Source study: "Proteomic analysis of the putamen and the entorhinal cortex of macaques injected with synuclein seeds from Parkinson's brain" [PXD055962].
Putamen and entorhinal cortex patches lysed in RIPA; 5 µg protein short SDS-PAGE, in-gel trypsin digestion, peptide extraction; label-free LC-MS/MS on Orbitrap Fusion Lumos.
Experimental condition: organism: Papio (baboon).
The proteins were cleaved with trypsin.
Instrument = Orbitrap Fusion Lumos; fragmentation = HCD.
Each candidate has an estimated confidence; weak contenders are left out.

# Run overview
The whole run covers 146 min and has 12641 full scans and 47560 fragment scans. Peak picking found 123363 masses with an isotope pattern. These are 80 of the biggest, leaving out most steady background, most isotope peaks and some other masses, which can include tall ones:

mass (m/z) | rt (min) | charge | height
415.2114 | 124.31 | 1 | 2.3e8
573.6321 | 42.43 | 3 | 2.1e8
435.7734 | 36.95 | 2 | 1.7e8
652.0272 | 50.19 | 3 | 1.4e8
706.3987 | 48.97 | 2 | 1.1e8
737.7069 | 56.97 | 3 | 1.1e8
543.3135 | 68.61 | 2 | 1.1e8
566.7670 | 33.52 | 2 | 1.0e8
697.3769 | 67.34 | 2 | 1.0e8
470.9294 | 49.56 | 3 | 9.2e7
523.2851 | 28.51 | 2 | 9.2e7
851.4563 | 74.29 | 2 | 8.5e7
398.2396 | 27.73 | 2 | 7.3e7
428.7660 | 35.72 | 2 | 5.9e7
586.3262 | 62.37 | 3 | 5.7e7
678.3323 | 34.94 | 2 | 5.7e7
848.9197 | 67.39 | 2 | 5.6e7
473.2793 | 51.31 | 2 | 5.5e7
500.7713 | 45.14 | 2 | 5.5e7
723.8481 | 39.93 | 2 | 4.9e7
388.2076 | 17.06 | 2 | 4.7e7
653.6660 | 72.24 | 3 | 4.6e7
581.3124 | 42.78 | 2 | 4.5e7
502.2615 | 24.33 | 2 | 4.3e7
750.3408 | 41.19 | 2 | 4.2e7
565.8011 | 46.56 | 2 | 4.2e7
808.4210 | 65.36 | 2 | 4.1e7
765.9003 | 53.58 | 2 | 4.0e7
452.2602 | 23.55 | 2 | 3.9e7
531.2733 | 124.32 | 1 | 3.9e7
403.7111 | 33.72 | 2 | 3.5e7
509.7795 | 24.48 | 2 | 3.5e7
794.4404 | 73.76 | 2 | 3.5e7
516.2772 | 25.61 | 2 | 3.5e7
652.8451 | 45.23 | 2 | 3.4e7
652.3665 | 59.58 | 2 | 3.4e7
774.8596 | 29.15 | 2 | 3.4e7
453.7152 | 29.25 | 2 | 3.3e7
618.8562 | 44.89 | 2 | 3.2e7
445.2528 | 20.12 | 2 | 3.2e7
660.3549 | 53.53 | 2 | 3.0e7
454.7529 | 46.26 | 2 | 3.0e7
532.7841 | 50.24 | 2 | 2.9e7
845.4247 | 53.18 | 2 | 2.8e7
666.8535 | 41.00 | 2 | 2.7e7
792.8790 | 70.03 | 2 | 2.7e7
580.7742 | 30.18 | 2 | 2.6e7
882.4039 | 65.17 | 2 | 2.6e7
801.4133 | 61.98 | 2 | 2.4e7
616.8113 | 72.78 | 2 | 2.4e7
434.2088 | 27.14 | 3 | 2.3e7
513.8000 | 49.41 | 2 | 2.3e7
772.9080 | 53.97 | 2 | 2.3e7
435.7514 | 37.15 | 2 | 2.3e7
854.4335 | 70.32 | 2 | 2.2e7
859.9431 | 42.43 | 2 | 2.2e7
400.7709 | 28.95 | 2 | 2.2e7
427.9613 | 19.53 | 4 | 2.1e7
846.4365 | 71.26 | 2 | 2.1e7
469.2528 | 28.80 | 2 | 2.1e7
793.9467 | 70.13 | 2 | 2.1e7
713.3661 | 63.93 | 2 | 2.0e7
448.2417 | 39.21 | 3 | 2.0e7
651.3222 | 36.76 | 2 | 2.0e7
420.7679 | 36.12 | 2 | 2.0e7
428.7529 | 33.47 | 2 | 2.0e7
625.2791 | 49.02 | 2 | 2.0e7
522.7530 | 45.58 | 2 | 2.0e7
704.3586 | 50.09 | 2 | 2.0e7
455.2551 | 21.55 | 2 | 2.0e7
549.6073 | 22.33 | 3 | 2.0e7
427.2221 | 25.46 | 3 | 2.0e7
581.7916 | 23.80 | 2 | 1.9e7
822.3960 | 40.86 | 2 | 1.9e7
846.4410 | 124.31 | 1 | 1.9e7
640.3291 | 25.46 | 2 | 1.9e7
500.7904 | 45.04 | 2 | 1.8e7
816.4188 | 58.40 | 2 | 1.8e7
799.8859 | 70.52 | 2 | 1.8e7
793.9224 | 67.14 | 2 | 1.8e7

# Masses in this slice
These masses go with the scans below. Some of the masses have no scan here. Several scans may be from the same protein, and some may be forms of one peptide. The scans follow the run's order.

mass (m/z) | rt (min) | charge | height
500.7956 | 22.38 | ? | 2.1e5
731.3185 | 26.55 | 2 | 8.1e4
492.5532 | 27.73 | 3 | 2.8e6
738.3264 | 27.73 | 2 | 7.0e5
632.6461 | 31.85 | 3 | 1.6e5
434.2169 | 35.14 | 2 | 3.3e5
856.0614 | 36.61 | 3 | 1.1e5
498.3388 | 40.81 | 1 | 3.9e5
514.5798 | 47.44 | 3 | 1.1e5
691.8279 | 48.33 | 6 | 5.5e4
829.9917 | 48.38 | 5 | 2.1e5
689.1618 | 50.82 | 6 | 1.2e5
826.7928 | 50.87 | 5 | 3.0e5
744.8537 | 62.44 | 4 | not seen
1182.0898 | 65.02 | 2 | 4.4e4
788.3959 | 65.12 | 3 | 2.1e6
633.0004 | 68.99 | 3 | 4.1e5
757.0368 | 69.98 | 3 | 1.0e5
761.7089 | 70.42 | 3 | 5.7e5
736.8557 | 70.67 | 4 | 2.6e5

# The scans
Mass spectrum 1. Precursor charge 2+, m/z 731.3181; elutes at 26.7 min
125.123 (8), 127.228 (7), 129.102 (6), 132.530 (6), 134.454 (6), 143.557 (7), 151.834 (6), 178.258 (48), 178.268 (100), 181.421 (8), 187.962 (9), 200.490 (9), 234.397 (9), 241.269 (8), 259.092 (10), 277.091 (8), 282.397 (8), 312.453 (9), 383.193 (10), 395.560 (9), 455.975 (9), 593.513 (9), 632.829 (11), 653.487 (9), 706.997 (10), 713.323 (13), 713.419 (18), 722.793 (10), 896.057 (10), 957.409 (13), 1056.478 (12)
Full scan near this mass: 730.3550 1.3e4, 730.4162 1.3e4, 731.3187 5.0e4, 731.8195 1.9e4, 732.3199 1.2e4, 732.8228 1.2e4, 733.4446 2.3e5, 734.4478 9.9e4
Rank 1: EEFVETC(+57.02)PGEHK - 0.90
Explained peaks: 129.102 = y1-H2O, 259.092 = b2, 722.793 = precursor-NH3++, 957.409 = y8, 1056.478 = y9

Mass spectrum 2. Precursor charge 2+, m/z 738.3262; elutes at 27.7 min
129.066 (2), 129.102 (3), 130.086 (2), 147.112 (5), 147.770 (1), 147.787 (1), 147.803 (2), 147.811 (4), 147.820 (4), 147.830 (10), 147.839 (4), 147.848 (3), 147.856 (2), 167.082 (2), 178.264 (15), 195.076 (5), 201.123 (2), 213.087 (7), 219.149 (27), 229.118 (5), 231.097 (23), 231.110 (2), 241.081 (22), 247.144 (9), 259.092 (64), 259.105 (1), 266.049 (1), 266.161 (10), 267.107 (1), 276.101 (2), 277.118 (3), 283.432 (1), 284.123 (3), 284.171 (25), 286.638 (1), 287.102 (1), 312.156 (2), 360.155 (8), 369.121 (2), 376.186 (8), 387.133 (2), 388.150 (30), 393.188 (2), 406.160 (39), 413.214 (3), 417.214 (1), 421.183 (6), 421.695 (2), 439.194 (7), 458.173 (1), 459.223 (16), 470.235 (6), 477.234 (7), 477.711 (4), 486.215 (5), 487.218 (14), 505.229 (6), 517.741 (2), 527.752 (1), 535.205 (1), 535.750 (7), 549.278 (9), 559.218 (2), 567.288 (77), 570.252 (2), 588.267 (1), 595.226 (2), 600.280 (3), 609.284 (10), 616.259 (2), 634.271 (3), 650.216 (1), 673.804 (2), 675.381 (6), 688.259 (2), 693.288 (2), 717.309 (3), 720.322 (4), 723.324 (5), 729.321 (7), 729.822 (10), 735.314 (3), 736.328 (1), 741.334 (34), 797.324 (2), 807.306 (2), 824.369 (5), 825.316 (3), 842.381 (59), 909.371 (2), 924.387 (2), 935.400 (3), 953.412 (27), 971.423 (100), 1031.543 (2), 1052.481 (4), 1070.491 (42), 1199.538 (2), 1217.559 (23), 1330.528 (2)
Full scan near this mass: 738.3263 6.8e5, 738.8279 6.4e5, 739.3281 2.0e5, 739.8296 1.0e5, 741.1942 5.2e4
Compared with scan 1, the neutral mass is about 14.02 Da heavier. Shared peaks include scan 1's b2. Moved by the same mass: that scan's y8 to 971.423, y9 to 1070.491.
Rank 1: EEFVETC(+71.04)PGEHK - 0.90
Explained peaks: 129.102 = y1-H2O, 130.086 = y1-NH3, 147.112 = y1, 201.123 = int VE-CO, 219.149 = int FV-CO, 229.118 = int VE, 231.097 = a2, 241.081 = b2-H2O, 247.144 = int FV, 259.092 = b2, 266.161 = y2-H2O, 267.107 = int EH, 276.101 = int TC(+71.04), 277.118 = int EF, 284.123 = int PGE, 284.171 = y2, 376.186 = int EFV, 388.150 = b3-H2O, 406.160 = b3, 413.214 = y3, 421.183 = int PGEH, 421.695 = y7++, 458.173 = int C(+71.04)PGE, 470.235 = y4, 477.234 = a4, 486.215 = y8++, 487.218 = b4-H2O, 505.229 = b4, 535.750 = y9++, 549.278 = y5-H2O, 567.288 = y5, 600.280 = y10-H2O++, 609.284 = y10++, 616.259 = b5-H2O, 634.271 = b5, 673.804 = y11++, 717.309 = b6-H2O, 723.324 = y6-H2O, 729.321 = precursor-H2O++, 729.822 = precursor-H2O++ iso1, 735.314 = b6, 741.334 = y6, 824.369 = y7-H2O, 842.381 = y7, 909.371 = b7, 953.412 = y8-H2O, 971.423 = y8, 1052.481 = y9-H2O, 1070.491 = y9, 1217.559 = y10

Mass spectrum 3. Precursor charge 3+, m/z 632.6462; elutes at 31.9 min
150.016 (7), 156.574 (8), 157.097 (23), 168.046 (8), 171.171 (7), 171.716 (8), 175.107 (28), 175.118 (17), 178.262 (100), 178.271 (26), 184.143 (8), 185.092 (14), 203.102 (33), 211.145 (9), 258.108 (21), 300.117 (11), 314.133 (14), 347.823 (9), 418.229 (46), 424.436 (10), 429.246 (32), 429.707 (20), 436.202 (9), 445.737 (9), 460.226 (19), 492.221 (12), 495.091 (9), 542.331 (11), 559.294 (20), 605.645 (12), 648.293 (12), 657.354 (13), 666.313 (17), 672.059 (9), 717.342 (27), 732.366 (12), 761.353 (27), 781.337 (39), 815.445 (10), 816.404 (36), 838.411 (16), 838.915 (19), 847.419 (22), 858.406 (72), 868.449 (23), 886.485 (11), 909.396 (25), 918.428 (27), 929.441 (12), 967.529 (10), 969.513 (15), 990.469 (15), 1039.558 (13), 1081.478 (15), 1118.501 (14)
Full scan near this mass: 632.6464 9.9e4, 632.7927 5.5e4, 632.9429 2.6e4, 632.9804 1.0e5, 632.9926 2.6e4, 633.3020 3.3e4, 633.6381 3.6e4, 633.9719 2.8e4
Rank 1: TTELKLEATQDM(+15.99)TPSSK - 0.90
Explained peaks: 175.107 = a2, 185.092 = b2-H2O, 203.102 = b2, 314.133 = b3-H2O, 418.229 = y4, 666.313 = y6, 717.342 = y13-H2O++, 781.337 = y7, 815.445 = b7, 838.411 = y15-H2O++, 838.915 = y15-H2O++ iso1, 847.419 = y15++, 886.485 = b8, 909.396 = y8, 1081.478 = y10
Looks chimeric with: IKTDGAAPNVAPSDVGGGGGR (3+, m/z 632.66): 175.118 = y1, 460.226 = y6, 559.294 = y7, 657.354 = b7, 761.353 = y9, 858.406 = y10, 868.449 = b9, 929.441 = y11

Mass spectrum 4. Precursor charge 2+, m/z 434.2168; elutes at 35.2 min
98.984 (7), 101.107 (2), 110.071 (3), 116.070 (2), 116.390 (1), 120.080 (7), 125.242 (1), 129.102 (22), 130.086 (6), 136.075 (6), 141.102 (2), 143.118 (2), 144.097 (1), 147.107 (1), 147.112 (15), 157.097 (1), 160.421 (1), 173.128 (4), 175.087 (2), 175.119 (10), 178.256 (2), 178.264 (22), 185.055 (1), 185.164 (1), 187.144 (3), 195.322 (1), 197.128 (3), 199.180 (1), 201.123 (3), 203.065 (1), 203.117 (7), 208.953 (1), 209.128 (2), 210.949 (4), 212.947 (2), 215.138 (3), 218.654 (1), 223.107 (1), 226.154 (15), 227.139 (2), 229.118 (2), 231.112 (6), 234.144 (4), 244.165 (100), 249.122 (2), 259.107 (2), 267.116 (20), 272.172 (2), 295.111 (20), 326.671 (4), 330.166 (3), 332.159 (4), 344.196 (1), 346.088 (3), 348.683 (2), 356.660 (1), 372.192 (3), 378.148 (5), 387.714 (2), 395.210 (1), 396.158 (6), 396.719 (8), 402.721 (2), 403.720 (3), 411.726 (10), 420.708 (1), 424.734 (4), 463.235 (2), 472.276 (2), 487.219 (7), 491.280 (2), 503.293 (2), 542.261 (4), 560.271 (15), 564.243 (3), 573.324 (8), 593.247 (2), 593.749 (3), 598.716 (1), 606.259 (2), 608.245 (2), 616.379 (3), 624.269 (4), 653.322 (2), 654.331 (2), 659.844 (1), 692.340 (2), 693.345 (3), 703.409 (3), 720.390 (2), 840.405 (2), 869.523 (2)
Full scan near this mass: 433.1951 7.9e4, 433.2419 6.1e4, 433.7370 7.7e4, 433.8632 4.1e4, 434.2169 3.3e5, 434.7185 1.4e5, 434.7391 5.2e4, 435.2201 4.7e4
Rank 1: M(+15.99)FTIDPK - 0.99
Explained peaks: 101.107 = immonium K, 120.080 = immonium F, 129.102 = y1-H2O, 130.086 = y1-NH3, 147.112 = y1, 187.144 = int TI-CO, 197.128 = int TI-H2O, 201.123 = int ID-CO, 215.138 = int TI, 226.154 = y2-H2O, 227.139 = y2-NH3, 229.118 = int ID, 231.112 = b2-CH4SO, 244.165 = y2, 249.122 = int FT, 267.116 = a2, 295.111 = b2, 330.166 = int TID, 332.159 = b3-CH4SO, 378.148 = b3-H2O, 396.158 = b3, 472.276 = y4, 560.271 = b5-CH4SO, 573.324 = y5, 606.259 = b5-H2O, 624.269 = b5, 720.390 = y6

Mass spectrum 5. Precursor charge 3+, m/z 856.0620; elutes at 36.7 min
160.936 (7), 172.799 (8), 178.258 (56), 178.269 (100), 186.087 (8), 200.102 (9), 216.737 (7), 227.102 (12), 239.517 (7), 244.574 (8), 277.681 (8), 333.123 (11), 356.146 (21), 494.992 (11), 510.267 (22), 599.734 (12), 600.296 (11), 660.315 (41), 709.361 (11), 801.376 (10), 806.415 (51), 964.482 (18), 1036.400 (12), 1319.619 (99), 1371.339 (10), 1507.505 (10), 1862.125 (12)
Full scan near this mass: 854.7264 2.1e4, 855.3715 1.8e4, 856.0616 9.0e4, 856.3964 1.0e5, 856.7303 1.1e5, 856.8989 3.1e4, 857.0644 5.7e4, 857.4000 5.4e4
Rank 1: GQM(+15.99)ESSAEAQIVPEESAPAGAPHEK - 0.90
Explained peaks: 186.087 = b2, 200.102 = int AQ, 227.102 = int PE, 333.123 = b3, 356.146 = int PEE, 510.267 = y4, 660.315 = y13++, 709.361 = y7, 806.415 = y8, 964.482 = y10, 1319.619 = y13

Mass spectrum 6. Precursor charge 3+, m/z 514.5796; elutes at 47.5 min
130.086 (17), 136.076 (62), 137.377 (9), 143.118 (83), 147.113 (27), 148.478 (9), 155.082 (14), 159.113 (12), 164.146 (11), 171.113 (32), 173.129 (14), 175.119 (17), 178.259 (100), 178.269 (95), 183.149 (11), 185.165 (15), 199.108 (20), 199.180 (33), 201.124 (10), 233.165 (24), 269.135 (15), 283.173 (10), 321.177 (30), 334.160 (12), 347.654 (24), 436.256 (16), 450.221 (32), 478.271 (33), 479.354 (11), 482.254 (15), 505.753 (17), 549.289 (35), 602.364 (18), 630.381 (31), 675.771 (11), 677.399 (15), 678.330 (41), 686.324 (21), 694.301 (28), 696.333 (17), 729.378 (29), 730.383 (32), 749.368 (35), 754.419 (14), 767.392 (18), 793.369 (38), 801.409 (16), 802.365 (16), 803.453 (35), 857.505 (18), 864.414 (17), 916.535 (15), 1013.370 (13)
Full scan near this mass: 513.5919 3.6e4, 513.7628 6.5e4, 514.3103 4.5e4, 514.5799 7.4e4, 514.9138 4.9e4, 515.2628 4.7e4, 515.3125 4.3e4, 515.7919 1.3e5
Rank 1: GLSSVPEVAEVESSK, carrying an aluminium ion in place of three protons (+23.958 Da) at an undetermined site - 0.90
Explained peaks: 130.086 = y1-NH3, 143.118 = a2, 147.113 = y1, 171.113 = b2, 321.177 = y3, 450.221 = y4, 549.289 = y5, 678.330 = y6, 686.324 = y13++, 694.301 = b7, 749.368 = y7, 793.369 = b8, 864.414 = b9

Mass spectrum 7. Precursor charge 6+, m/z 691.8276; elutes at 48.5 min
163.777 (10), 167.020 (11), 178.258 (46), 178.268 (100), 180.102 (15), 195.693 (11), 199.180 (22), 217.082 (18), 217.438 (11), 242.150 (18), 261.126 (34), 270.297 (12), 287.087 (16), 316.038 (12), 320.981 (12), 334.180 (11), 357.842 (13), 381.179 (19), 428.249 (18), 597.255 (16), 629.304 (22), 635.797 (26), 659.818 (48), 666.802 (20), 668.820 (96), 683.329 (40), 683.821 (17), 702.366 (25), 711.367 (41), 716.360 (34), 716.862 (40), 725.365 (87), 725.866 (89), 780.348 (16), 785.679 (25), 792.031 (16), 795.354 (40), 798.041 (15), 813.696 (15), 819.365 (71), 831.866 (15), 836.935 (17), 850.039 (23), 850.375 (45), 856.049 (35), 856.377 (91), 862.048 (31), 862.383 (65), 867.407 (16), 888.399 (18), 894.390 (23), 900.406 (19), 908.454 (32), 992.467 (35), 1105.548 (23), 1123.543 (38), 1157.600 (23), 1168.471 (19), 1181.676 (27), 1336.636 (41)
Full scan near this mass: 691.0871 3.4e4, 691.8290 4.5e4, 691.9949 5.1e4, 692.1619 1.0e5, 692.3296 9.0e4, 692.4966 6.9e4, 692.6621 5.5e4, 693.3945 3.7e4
Rank 1: ESKPPKPADEEAGIIQTSTEHIFSEQKDEEPTTDM(+15.99)SK - 0.90
Explained peaks: 217.082 = b2, 242.150 = int AGI, 381.179 = y3, 597.255 = y5, 659.818 = b13-H2O++, 668.820 = b13++, 716.360 = b14-H2O++, 716.862 = b14-H2O++ iso1, 725.365 = b14++, 725.866 = b14++ iso1, 785.679 = y20+++, 795.354 = y7, 819.365 = y21+++, 836.935 = b16-H2O++, 862.048 = y22+++, 862.383 = y15-CH4SO++, 894.390 = y15++, 1123.543 = b21++, 1168.471 = y10, 1336.636 = b13

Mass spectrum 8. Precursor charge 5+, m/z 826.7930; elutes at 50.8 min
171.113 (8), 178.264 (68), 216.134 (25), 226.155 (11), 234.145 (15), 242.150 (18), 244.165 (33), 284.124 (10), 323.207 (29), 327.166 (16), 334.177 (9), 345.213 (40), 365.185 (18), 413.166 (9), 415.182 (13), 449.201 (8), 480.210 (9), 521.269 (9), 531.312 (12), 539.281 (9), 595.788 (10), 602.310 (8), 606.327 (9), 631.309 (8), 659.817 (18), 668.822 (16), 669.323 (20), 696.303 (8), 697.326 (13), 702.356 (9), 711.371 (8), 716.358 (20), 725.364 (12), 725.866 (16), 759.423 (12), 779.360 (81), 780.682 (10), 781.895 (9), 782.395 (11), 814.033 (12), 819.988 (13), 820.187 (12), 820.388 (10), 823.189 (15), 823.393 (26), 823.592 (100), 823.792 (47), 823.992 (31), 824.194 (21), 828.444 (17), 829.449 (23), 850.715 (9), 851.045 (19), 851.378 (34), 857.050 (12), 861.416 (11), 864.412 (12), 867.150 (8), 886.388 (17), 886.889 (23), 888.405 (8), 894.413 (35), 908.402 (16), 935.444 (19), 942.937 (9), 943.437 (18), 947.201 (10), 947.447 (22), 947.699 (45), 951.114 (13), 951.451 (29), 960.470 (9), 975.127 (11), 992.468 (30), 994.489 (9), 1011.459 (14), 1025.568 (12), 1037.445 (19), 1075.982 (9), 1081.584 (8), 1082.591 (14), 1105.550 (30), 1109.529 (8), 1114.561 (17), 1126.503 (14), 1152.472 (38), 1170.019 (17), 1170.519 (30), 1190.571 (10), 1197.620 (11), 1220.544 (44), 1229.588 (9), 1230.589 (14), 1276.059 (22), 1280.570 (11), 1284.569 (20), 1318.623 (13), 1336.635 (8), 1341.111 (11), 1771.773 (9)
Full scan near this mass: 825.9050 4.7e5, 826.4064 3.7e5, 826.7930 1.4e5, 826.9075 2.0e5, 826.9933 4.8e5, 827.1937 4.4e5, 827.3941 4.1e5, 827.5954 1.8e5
Against scan 7, this peptide measures about 15.99 Da lighter. Shared peaks include scan 7's b13, b13++ and b14++. Shifted by that mass, divided by the ion's charge: that scan's y3 to 365.185, y7 to 779.360, y10 to 1152.472, y15++ to 886.388, y21+++ to 814.033.
Rank 1: ESKPPKPADEEAGIIQTSTEHIFSEQKDEEPTTDMSK - 0.99
Explained peaks: 216.134 = y2-H2O, 234.145 = y2, 242.150 = int AGI, 284.124 = int PAD, 323.207 = int KPP, 327.166 = b3-H2O, 365.185 = y3, 413.166 = int PADE, 415.182 = int PTTD, 480.210 = y4, 521.269 = b5-H2O, 539.281 = b5, 595.788 = b11-H2O++, 606.327 = int PPKPAD, 631.309 = b12-H2O++, 659.817 = b13-H2O++, 668.822 = b13++, 669.323 = b13++ iso1, 696.303 = y12-NH3++, 716.358 = b14-H2O++, 725.364 = b14++, 725.866 = b14++ iso1, 779.360 = y7, 814.033 = y21+++, 823.189 = precursor-H2O^5, 823.393 = precursor-NH3^5, 823.592 = precursor-NH3^5 iso1, 823.792 = precursor-NH3^5 iso2, 823.992 = precursor-NH3^5 iso3, 886.388 = y15++, 886.889 = y15++ iso1, 894.413 = y23+++, 908.402 = y8, 942.937 = y16++, 943.437 = y16++ iso1, 951.114 = y25+++, 951.451 = y25+++ iso1, 1011.459 = y17++, 1037.445 = y9, 1075.982 = y18++, 1126.503 = y19++, 1152.472 = y10, 1170.019 = y20++, 1170.519 = y20++ iso1, 1190.571 = b11-H2O, 1220.544 = y21++, 1276.059 = y22-NH3++, 1280.570 = y11, 1284.569 = y22++, 1318.623 = b13-H2O, 1336.635 = b13, 1341.111 = y23++, 1771.773 = y15

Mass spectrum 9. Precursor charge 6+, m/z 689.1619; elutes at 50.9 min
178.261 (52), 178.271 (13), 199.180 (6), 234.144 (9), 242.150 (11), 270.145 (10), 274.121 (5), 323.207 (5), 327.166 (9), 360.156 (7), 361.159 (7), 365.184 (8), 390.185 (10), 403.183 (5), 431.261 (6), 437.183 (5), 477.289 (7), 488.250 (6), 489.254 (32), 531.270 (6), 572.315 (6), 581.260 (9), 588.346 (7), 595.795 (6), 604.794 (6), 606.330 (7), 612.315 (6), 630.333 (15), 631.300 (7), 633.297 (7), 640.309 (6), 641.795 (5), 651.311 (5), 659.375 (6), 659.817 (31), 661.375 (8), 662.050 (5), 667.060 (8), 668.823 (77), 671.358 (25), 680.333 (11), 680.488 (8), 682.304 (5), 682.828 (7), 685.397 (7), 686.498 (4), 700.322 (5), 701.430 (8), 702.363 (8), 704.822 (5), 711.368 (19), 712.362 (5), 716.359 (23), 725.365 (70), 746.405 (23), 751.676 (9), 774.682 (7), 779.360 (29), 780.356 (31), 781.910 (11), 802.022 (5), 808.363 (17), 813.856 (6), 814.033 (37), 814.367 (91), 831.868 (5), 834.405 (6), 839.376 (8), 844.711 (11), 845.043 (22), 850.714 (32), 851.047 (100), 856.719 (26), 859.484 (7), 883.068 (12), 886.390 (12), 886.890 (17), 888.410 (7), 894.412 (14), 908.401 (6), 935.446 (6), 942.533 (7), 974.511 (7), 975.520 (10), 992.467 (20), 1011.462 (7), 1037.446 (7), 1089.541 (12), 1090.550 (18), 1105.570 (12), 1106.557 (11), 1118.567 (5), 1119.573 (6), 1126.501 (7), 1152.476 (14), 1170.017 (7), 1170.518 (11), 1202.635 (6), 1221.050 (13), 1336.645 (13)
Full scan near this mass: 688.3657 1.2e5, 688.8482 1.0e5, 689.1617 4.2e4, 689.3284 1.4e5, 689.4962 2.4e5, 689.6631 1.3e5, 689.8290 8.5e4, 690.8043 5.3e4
Same neutral mass as scan 8, at another charge and at about the same time. The peaks in common include scan 8's y9, y10, y15++, y17++, y19++, y20++, y21+++ and y23+++.
Rank 1: ESKPPKPADEEAGIIQTSTEHIFSEQKDEEPTTDMSK - 0.99
Explained peaks: 234.144 = y2, 242.150 = int AGI, 270.145 = b5++, 323.207 = int KPP, 327.166 = b3-H2O, 365.184 = y3, 390.185 = y7++, 531.270 = b10-H2O++, 581.260 = y5, 595.795 = b11-H2O++, 604.794 = b11++, 631.300 = b12-H2O++, 640.309 = b12++, 659.817 = b13-H2O++, 668.823 = b13++, 682.304 = y6, 704.822 = y12++, 716.359 = b14-H2O++, 725.365 = b14++, 779.360 = y7, 780.356 = y20+++, 781.910 = b15++, 814.033 = y21+++, 814.367 = y21+++ iso1, 856.719 = y22+++, 886.390 = y15++, 886.890 = y15++ iso1, 894.412 = y23+++, 908.401 = y8, 1011.462 = y17++, 1037.446 = y9, 1126.501 = y19++, 1152.476 = y10, 1170.017 = y20++, 1170.518 = y20++ iso1, 1336.645 = b13

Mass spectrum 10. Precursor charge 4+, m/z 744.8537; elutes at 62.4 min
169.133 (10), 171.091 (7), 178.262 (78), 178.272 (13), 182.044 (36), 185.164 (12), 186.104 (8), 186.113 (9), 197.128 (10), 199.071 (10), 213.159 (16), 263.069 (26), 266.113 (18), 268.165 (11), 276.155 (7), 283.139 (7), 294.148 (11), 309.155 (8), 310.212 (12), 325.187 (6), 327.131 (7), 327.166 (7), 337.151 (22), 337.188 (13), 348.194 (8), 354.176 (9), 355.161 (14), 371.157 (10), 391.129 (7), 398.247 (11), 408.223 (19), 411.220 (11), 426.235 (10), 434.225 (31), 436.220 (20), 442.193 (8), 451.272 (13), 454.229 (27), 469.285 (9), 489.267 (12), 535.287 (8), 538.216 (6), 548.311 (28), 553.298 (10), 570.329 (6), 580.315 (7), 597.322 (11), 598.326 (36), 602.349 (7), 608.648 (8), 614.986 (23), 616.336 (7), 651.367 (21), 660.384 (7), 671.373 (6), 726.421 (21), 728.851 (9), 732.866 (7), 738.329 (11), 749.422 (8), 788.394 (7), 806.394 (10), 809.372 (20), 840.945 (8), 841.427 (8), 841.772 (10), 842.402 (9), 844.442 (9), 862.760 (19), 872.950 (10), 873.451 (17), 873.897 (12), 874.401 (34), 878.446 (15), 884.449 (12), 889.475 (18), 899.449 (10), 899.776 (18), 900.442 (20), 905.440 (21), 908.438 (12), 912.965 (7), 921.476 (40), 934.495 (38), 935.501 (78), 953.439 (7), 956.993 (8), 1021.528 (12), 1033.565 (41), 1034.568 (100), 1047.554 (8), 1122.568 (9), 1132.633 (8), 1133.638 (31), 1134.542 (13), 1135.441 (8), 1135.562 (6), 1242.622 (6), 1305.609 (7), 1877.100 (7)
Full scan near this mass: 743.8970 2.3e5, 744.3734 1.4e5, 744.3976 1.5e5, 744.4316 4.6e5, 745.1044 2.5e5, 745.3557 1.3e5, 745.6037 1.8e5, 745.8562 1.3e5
Rank 1: DM(+15.99)QGTEEEKAPPALFGHTLVASLEDM(+15.99)K - 0.90
Explained peaks: 199.071 = b2-CH4SO, 263.069 = b2, 294.148 = y2, 327.131 = b3-CH4SO, 391.129 = b3, 538.216 = y4, 728.851 = precursor-CH4SO++++, 738.329 = y6, 809.372 = y7, 840.945 = y16-CH4SO++, 844.442 = y8-CH4SO, 862.760 = y24+++, 872.950 = y16++, 873.451 = y16++ iso1, 889.475 = y17-CH4SO++, 905.440 = y25+++, 908.438 = y8, 912.965 = y17-NH3++, 921.476 = y17++, 956.993 = y18++, 1021.528 = y9, 1122.568 = y10

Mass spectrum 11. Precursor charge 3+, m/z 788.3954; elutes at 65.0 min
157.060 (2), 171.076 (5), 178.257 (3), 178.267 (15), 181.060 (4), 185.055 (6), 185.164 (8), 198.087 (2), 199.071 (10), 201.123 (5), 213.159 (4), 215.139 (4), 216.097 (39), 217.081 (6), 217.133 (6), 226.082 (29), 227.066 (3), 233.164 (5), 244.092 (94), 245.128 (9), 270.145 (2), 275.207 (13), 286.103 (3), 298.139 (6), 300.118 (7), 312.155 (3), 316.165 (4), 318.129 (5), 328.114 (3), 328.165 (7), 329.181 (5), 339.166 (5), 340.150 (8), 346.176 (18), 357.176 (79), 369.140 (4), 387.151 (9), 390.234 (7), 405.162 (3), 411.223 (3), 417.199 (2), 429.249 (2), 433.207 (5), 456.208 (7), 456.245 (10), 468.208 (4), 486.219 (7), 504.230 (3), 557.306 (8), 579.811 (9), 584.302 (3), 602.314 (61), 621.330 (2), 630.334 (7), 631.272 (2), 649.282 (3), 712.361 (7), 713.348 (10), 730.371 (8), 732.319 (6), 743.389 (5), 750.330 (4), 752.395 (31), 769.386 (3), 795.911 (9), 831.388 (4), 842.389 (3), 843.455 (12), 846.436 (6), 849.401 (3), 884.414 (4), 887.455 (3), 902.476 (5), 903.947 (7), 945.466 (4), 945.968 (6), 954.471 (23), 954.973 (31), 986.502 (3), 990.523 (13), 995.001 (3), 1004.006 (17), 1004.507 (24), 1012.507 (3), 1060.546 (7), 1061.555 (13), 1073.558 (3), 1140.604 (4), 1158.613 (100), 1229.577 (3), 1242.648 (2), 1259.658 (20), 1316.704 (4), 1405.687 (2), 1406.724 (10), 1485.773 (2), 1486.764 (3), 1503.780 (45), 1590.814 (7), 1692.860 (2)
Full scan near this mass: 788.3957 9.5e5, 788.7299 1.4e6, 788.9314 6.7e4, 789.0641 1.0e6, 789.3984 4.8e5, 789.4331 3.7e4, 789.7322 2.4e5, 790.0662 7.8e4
Rank 1: NEIVTDTSPFTPAFLQPDDKK - 0.99
Explained peaks: 185.164 = int IV-CO, 199.071 = int TD-H2O, 201.123 = int VT, 213.159 = int IV, 216.097 = a2, 217.081 = int TD, 217.133 = int PF-CO, 226.082 = b2-H2O, 227.066 = b2-NH3, 244.092 = b2, 245.128 = int PF, 270.145 = int TPA, 275.207 = y2, 300.118 = int TDT-H2O, 316.165 = int PAF, 318.129 = int TDT, 328.114 = int PDD, 328.165 = int PFT-H2O, 329.181 = a3, 339.166 = b3-H2O, 340.150 = b3-NH3, 346.176 = int PFT, 357.176 = b3, 390.234 = y3, 405.162 = int TDTS, 417.199 = int VTDT, 429.249 = int PAFL, 433.207 = int TSPF, 456.208 = int PDDK, 456.245 = b4, 557.306 = int PAFLQ, 579.811 = y10++, 584.302 = y5-H2O, 602.314 = y5, 621.330 = y11-H2O++, 630.334 = y11++, 712.361 = y6-H2O, 713.348 = y6-NH3, 730.371 = y6, 743.389 = y13-H2O++, 752.395 = y13++, 795.911 = y14++, 842.389 = b8-H2O, 843.455 = y7, 846.436 = y15++, 903.947 = y16++, 945.466 = y17-H2O++, 945.968 = y17-H2O++ iso1, 954.471 = y17++, 954.973 = y17++ iso1, 990.523 = y8, 995.001 = y18-H2O++, 1004.006 = y18++, 1004.507 = y18++ iso1, 1060.546 = y19++, 1061.555 = y9, 1140.604 = y10-H2O, 1158.613 = y10, 1259.658 = y11, 1406.724 = y12, 1485.773 = y13-H2O, 1486.764 = y13-NH3, 1503.780 = y13, 1590.814 = y14

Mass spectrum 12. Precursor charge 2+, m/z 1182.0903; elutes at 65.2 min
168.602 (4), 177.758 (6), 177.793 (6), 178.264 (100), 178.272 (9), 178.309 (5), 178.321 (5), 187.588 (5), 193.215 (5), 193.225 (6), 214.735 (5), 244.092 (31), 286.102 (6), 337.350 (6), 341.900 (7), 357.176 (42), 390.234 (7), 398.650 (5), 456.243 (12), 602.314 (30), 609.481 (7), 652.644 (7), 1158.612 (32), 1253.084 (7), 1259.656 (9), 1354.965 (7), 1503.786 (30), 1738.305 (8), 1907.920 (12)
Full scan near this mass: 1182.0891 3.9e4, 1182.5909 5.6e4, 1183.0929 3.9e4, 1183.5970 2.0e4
The same neutral mass as scan 11, at another charge and at about the same time. The peaks in common include scan 11's b2, b3, b4, y3, y5, y10, y11 and y13.
Rank 1: NEIVTDTSPFTPAFLQPDDKK - 0.90
Explained peaks: 244.092 = b2, 357.176 = b3, 390.234 = y3, 456.243 = b4, 602.314 = y5, 1158.612 = y10, 1259.656 = y11, 1503.786 = y13, 1907.920 = y17

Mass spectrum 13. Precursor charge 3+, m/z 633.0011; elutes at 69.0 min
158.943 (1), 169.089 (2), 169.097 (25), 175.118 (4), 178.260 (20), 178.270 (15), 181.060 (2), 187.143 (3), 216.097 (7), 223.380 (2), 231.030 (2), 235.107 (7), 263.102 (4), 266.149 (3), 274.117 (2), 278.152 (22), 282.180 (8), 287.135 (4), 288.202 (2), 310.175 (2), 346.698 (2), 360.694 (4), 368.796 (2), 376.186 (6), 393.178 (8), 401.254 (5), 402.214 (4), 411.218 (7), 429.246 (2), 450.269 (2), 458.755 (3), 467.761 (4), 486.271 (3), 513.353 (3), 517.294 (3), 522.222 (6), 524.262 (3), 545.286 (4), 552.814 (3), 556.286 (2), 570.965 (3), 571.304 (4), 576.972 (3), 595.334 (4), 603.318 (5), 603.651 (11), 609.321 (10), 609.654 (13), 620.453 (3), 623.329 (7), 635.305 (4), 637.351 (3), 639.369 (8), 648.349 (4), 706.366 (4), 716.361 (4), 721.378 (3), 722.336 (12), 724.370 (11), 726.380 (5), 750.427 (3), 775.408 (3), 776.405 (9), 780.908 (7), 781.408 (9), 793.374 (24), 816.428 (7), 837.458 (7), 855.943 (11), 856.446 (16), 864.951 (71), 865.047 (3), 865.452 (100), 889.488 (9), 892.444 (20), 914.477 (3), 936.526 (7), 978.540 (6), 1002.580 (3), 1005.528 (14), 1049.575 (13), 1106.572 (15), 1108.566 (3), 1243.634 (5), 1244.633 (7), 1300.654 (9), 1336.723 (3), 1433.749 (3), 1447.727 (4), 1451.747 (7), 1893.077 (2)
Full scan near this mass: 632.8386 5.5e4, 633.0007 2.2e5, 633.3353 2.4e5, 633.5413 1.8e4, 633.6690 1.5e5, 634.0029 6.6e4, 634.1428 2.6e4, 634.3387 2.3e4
Rank 1: APPALFGHTLVASLEDMK - 0.99
Explained peaks: 169.097 = b2, 266.149 = b3, 278.152 = y2, 282.180 = int PAL, 393.178 = y3, 429.246 = int PALF, 450.269 = b5, 486.271 = int PALFG, 522.222 = y4, 552.814 = b11++, 576.972 = y16+++, 609.321 = y17+++, 609.654 = y17+++ iso1, 623.329 = int PALFGH, 635.305 = y5, 722.336 = y6, 724.370 = y13++, 780.908 = y14++, 781.408 = y14++ iso1, 793.374 = y7, 816.428 = y15++, 855.943 = y16-H2O++, 856.446 = y16-NH3++, 864.951 = y16++, 865.452 = y16++ iso1, 892.444 = y8, 1005.528 = y9, 1106.572 = y10, 1243.634 = y11, 1244.633 = y11 iso1, 1300.654 = y12, 1447.727 = y13
Looks chimeric with: DFLLQQTMLR (2+, m/z 632.84): 175.118 = y1, 263.102 = b2, 288.202 = y2, 376.186 = b3, 648.349 = y5, 776.405 = y6, 889.488 = y7, 1002.580 = y8

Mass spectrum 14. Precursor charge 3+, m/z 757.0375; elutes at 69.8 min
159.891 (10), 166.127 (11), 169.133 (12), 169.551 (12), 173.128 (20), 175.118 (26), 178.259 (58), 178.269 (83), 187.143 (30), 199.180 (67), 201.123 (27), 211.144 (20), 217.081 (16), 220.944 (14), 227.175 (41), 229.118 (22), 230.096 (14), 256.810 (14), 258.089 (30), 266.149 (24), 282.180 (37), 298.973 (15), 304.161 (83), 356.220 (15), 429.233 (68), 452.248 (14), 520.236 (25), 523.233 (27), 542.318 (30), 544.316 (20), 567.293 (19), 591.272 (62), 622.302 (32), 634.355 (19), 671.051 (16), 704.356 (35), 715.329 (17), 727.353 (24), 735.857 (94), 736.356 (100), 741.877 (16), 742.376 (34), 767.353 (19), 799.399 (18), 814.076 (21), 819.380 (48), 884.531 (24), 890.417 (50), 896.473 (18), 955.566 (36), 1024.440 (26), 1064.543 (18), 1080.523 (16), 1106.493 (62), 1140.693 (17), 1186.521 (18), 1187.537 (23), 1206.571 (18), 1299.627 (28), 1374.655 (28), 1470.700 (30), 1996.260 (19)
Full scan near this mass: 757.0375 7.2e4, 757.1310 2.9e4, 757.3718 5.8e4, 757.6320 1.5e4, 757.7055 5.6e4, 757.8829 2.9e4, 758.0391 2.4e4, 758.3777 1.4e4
Rank 1: LSVEIPC(+57.02)PPAVSEADLATDER - 0.99
Explained peaks: 173.128 = a2, 175.118 = y1, 201.123 = b2, 211.144 = int IP, 217.081 = int SE, 229.118 = int VE, 230.096 = int PC(+57.02)-CO, 258.089 = int PC(+57.02), 266.149 = int PPA, 282.180 = b3-H2O, 304.161 = y2, 429.233 = b4, 452.248 = int PPAVS, 520.236 = y4, 523.233 = int PC(+57.02)PPA, 542.318 = b5, 591.272 = y5, 622.302 = int PC(+57.02)PPAV, 704.356 = y6, 735.857 = y14++, 736.356 = y14++ iso1, 799.399 = b7, 819.380 = y7, 890.417 = y8, 1064.543 = b10, 1106.493 = y10, 1470.700 = y14

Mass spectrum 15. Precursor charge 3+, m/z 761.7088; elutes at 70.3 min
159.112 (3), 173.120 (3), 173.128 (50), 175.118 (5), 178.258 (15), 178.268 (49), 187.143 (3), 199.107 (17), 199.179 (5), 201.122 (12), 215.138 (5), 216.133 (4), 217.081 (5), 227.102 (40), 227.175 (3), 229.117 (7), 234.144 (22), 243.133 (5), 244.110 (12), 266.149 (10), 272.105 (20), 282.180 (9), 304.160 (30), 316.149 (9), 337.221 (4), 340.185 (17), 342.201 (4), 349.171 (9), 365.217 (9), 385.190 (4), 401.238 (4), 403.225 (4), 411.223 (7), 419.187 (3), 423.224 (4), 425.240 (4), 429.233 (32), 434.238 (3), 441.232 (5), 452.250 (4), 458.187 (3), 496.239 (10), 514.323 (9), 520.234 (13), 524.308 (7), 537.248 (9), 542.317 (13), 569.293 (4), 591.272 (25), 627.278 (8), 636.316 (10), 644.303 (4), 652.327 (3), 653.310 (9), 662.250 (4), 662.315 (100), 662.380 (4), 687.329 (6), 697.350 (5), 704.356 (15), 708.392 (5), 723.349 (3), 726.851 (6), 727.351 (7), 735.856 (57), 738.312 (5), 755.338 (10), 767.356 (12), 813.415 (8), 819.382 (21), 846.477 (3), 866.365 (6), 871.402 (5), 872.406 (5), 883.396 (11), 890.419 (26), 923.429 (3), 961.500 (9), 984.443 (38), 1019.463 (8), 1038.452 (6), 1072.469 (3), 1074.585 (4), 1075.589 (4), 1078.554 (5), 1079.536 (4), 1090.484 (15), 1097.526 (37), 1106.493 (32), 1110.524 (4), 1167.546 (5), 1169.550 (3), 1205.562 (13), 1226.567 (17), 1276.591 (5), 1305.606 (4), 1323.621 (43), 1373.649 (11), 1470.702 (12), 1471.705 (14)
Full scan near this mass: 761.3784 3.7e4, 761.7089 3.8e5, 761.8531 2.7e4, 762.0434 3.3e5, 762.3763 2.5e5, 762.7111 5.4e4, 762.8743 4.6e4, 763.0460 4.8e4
Relative to scan 14, the neutral mass is about 14.01 Da heavier. Shared peaks include that scan's y4, y5, y6, y7, y8, y10, y14 and y14++. Moved by the same mass: that scan's b7 to 813.415, b10 to 1078.554.
Rank 1: LSVEIPC(+71.04)PPAVSEADLATDER - 0.75; or other - 0.25
Explained peaks: 173.128 = a2, 175.118 = y1, 201.122 = b2, 266.149 = int PPA, 282.180 = b3-H2O, 304.160 = y2, 316.149 = int SVE, 340.185 = int EIP, 342.201 = int VEI, 365.217 = int PPAV, 385.190 = int IPC(+71.04), 401.238 = a4, 411.223 = b4-H2O, 419.187 = y3, 429.233 = b4, 452.250 = int PPAVS, 514.323 = a5, 520.234 = y4, 524.308 = b5-H2O, 537.248 = int PC(+71.04)PPA, 542.317 = b5, 591.272 = y5, 636.316 = int PC(+71.04)PPAV, 687.329 = y13++, 704.356 = y6, 726.851 = y14-H2O++, 727.351 = y14-H2O++ iso1, 735.856 = y14++, 813.415 = b7, 819.382 = y7, 871.402 = y16++, 872.406 = y8-H2O, 890.419 = y8, 1019.463 = y9, 1078.554 = b10, 1106.493 = y10, 1205.562 = y11, 1276.591 = y12, 1373.649 = y13, 1470.702 = y14, 1471.705 = y14 iso1

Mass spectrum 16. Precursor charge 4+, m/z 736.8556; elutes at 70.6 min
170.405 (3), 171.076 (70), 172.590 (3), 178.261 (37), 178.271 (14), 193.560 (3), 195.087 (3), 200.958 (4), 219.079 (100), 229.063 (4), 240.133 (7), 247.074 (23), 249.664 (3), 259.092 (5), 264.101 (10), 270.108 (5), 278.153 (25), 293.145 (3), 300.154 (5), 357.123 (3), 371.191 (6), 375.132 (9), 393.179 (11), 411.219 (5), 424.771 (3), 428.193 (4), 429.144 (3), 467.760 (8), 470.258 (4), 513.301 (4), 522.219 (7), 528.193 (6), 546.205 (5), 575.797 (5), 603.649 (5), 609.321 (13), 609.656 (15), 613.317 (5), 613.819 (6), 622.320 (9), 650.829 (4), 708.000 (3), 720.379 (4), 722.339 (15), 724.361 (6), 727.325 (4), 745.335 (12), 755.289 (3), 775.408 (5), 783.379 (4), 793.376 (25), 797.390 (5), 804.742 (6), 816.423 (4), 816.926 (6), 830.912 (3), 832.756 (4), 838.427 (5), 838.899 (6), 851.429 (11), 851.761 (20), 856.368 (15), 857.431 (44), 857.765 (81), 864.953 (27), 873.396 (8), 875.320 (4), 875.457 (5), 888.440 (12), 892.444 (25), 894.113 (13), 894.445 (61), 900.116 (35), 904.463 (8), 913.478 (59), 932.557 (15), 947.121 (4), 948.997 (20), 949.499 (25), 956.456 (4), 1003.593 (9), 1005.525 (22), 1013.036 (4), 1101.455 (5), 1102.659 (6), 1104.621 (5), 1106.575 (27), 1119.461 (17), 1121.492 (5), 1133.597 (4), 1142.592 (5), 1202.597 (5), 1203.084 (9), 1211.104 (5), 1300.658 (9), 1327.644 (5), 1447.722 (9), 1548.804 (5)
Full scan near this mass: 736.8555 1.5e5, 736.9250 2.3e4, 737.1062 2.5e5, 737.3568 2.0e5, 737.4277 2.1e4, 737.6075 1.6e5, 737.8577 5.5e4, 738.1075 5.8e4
Against scan 13, this peptide measures about 1047.41 Da heavier. Shared peaks include scan 13's y9, y10, y12, y13, y13++, y15++, y16++ and y17+++.
Rank 1: DMQGTEEEKAPPALFGHTLVASLEDMK - 0.99
Explained peaks: 195.087 = int GH, 219.079 = a2, 229.063 = b2-H2O, 247.074 = b2, 259.092 = int EE, 278.153 = y2, 357.123 = b3-H2O, 375.132 = b3, 393.179 = y3, 522.219 = y4, 609.321 = y17+++, 609.656 = y17+++ iso1, 613.317 = y11-H2O++, 613.819 = y11-H2O++ iso1, 622.320 = y11++, 650.829 = y12++, 722.339 = y6, 724.361 = y13++, 793.376 = y7, 804.742 = y22+++, 816.423 = y15++, 816.926 = y15++ iso1, 838.427 = y23+++, 857.431 = y24+++, 857.765 = y24+++ iso1, 864.953 = y16++, 892.444 = y8, 900.116 = y25+++, 913.478 = y17++, 948.997 = y18++, 949.499 = y18++ iso1, 1005.525 = y9, 1013.036 = y19++, 1101.455 = b10-H2O, 1106.575 = y10, 1119.461 = b10, 1203.084 = b23-H2O++, 1300.658 = y12, 1447.722 = y13

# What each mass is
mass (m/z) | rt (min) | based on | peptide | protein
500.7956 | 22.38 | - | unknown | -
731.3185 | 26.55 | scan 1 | EEFVETC(+57.02)PGEHK | MAP2
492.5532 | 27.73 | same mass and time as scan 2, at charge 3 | EEFVETC(+71.04)PGEHK | MAP2
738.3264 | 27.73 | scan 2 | EEFVETC(+71.04)PGEHK | MAP2
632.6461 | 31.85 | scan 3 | TTELKLEATQDM(+15.99)TPSSK | MAP2
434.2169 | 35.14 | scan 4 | M(+15.99)FTIDPK | MAP2
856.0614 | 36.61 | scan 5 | GQM(+15.99)ESSAEAQIVPEESAPAGAPHEK | MAP2
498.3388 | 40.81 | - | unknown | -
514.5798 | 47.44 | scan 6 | GLSSVPEVAEVESSK + an aluminium ion in place of three protons (+23.958 Da) (site open) | MAP2
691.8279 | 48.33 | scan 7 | ESKPPKPADEEAGIIQTSTEHIFSEQKDEEPTTDM(+15.99)SK | MAP2
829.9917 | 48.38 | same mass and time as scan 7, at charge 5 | ESKPPKPADEEAGIIQTSTEHIFSEQKDEEPTTDM(+15.99)SK | MAP2
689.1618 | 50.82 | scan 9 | ESKPPKPADEEAGIIQTSTEHIFSEQKDEEPTTDMSK | MAP2
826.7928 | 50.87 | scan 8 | ESKPPKPADEEAGIIQTSTEHIFSEQKDEEPTTDMSK | MAP2
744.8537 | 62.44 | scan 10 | DM(+15.99)QGTEEEKAPPALFGHTLVASLEDM(+15.99)K | MAP2
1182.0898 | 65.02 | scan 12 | NEIVTDTSPFTPAFLQPDDKK | MAP2
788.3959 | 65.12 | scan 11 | NEIVTDTSPFTPAFLQPDDKK | MAP2
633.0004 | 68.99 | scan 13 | APPALFGHTLVASLEDMK | MAP2
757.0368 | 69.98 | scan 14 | LSVEIPC(+57.02)PPAVSEADLATDER | MAP2
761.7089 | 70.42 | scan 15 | LSVEIPC(+71.04)PPAVSEADLATDER (uncertain) | MAP2, if the peptide is right
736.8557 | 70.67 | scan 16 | DMQGTEEEKAPPALFGHTLVASLEDMK | MAP2

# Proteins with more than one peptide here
- Scans 1, 2, 3, 4, 5, 6, 7, 8, 9, 10, 11, 12, 13, 14 and 16: 10 peptides of Microtubule-associated protein (MAP2, A0A8I5NUT6, Papio anubis). These scans cover residues 189-213, 294-320, 413-433, 541-577, 741-747, 1100-1114, 1149-1165, 1251-1271 and 1349-1360 of its 1994 residues. Scan 15 may belong here too.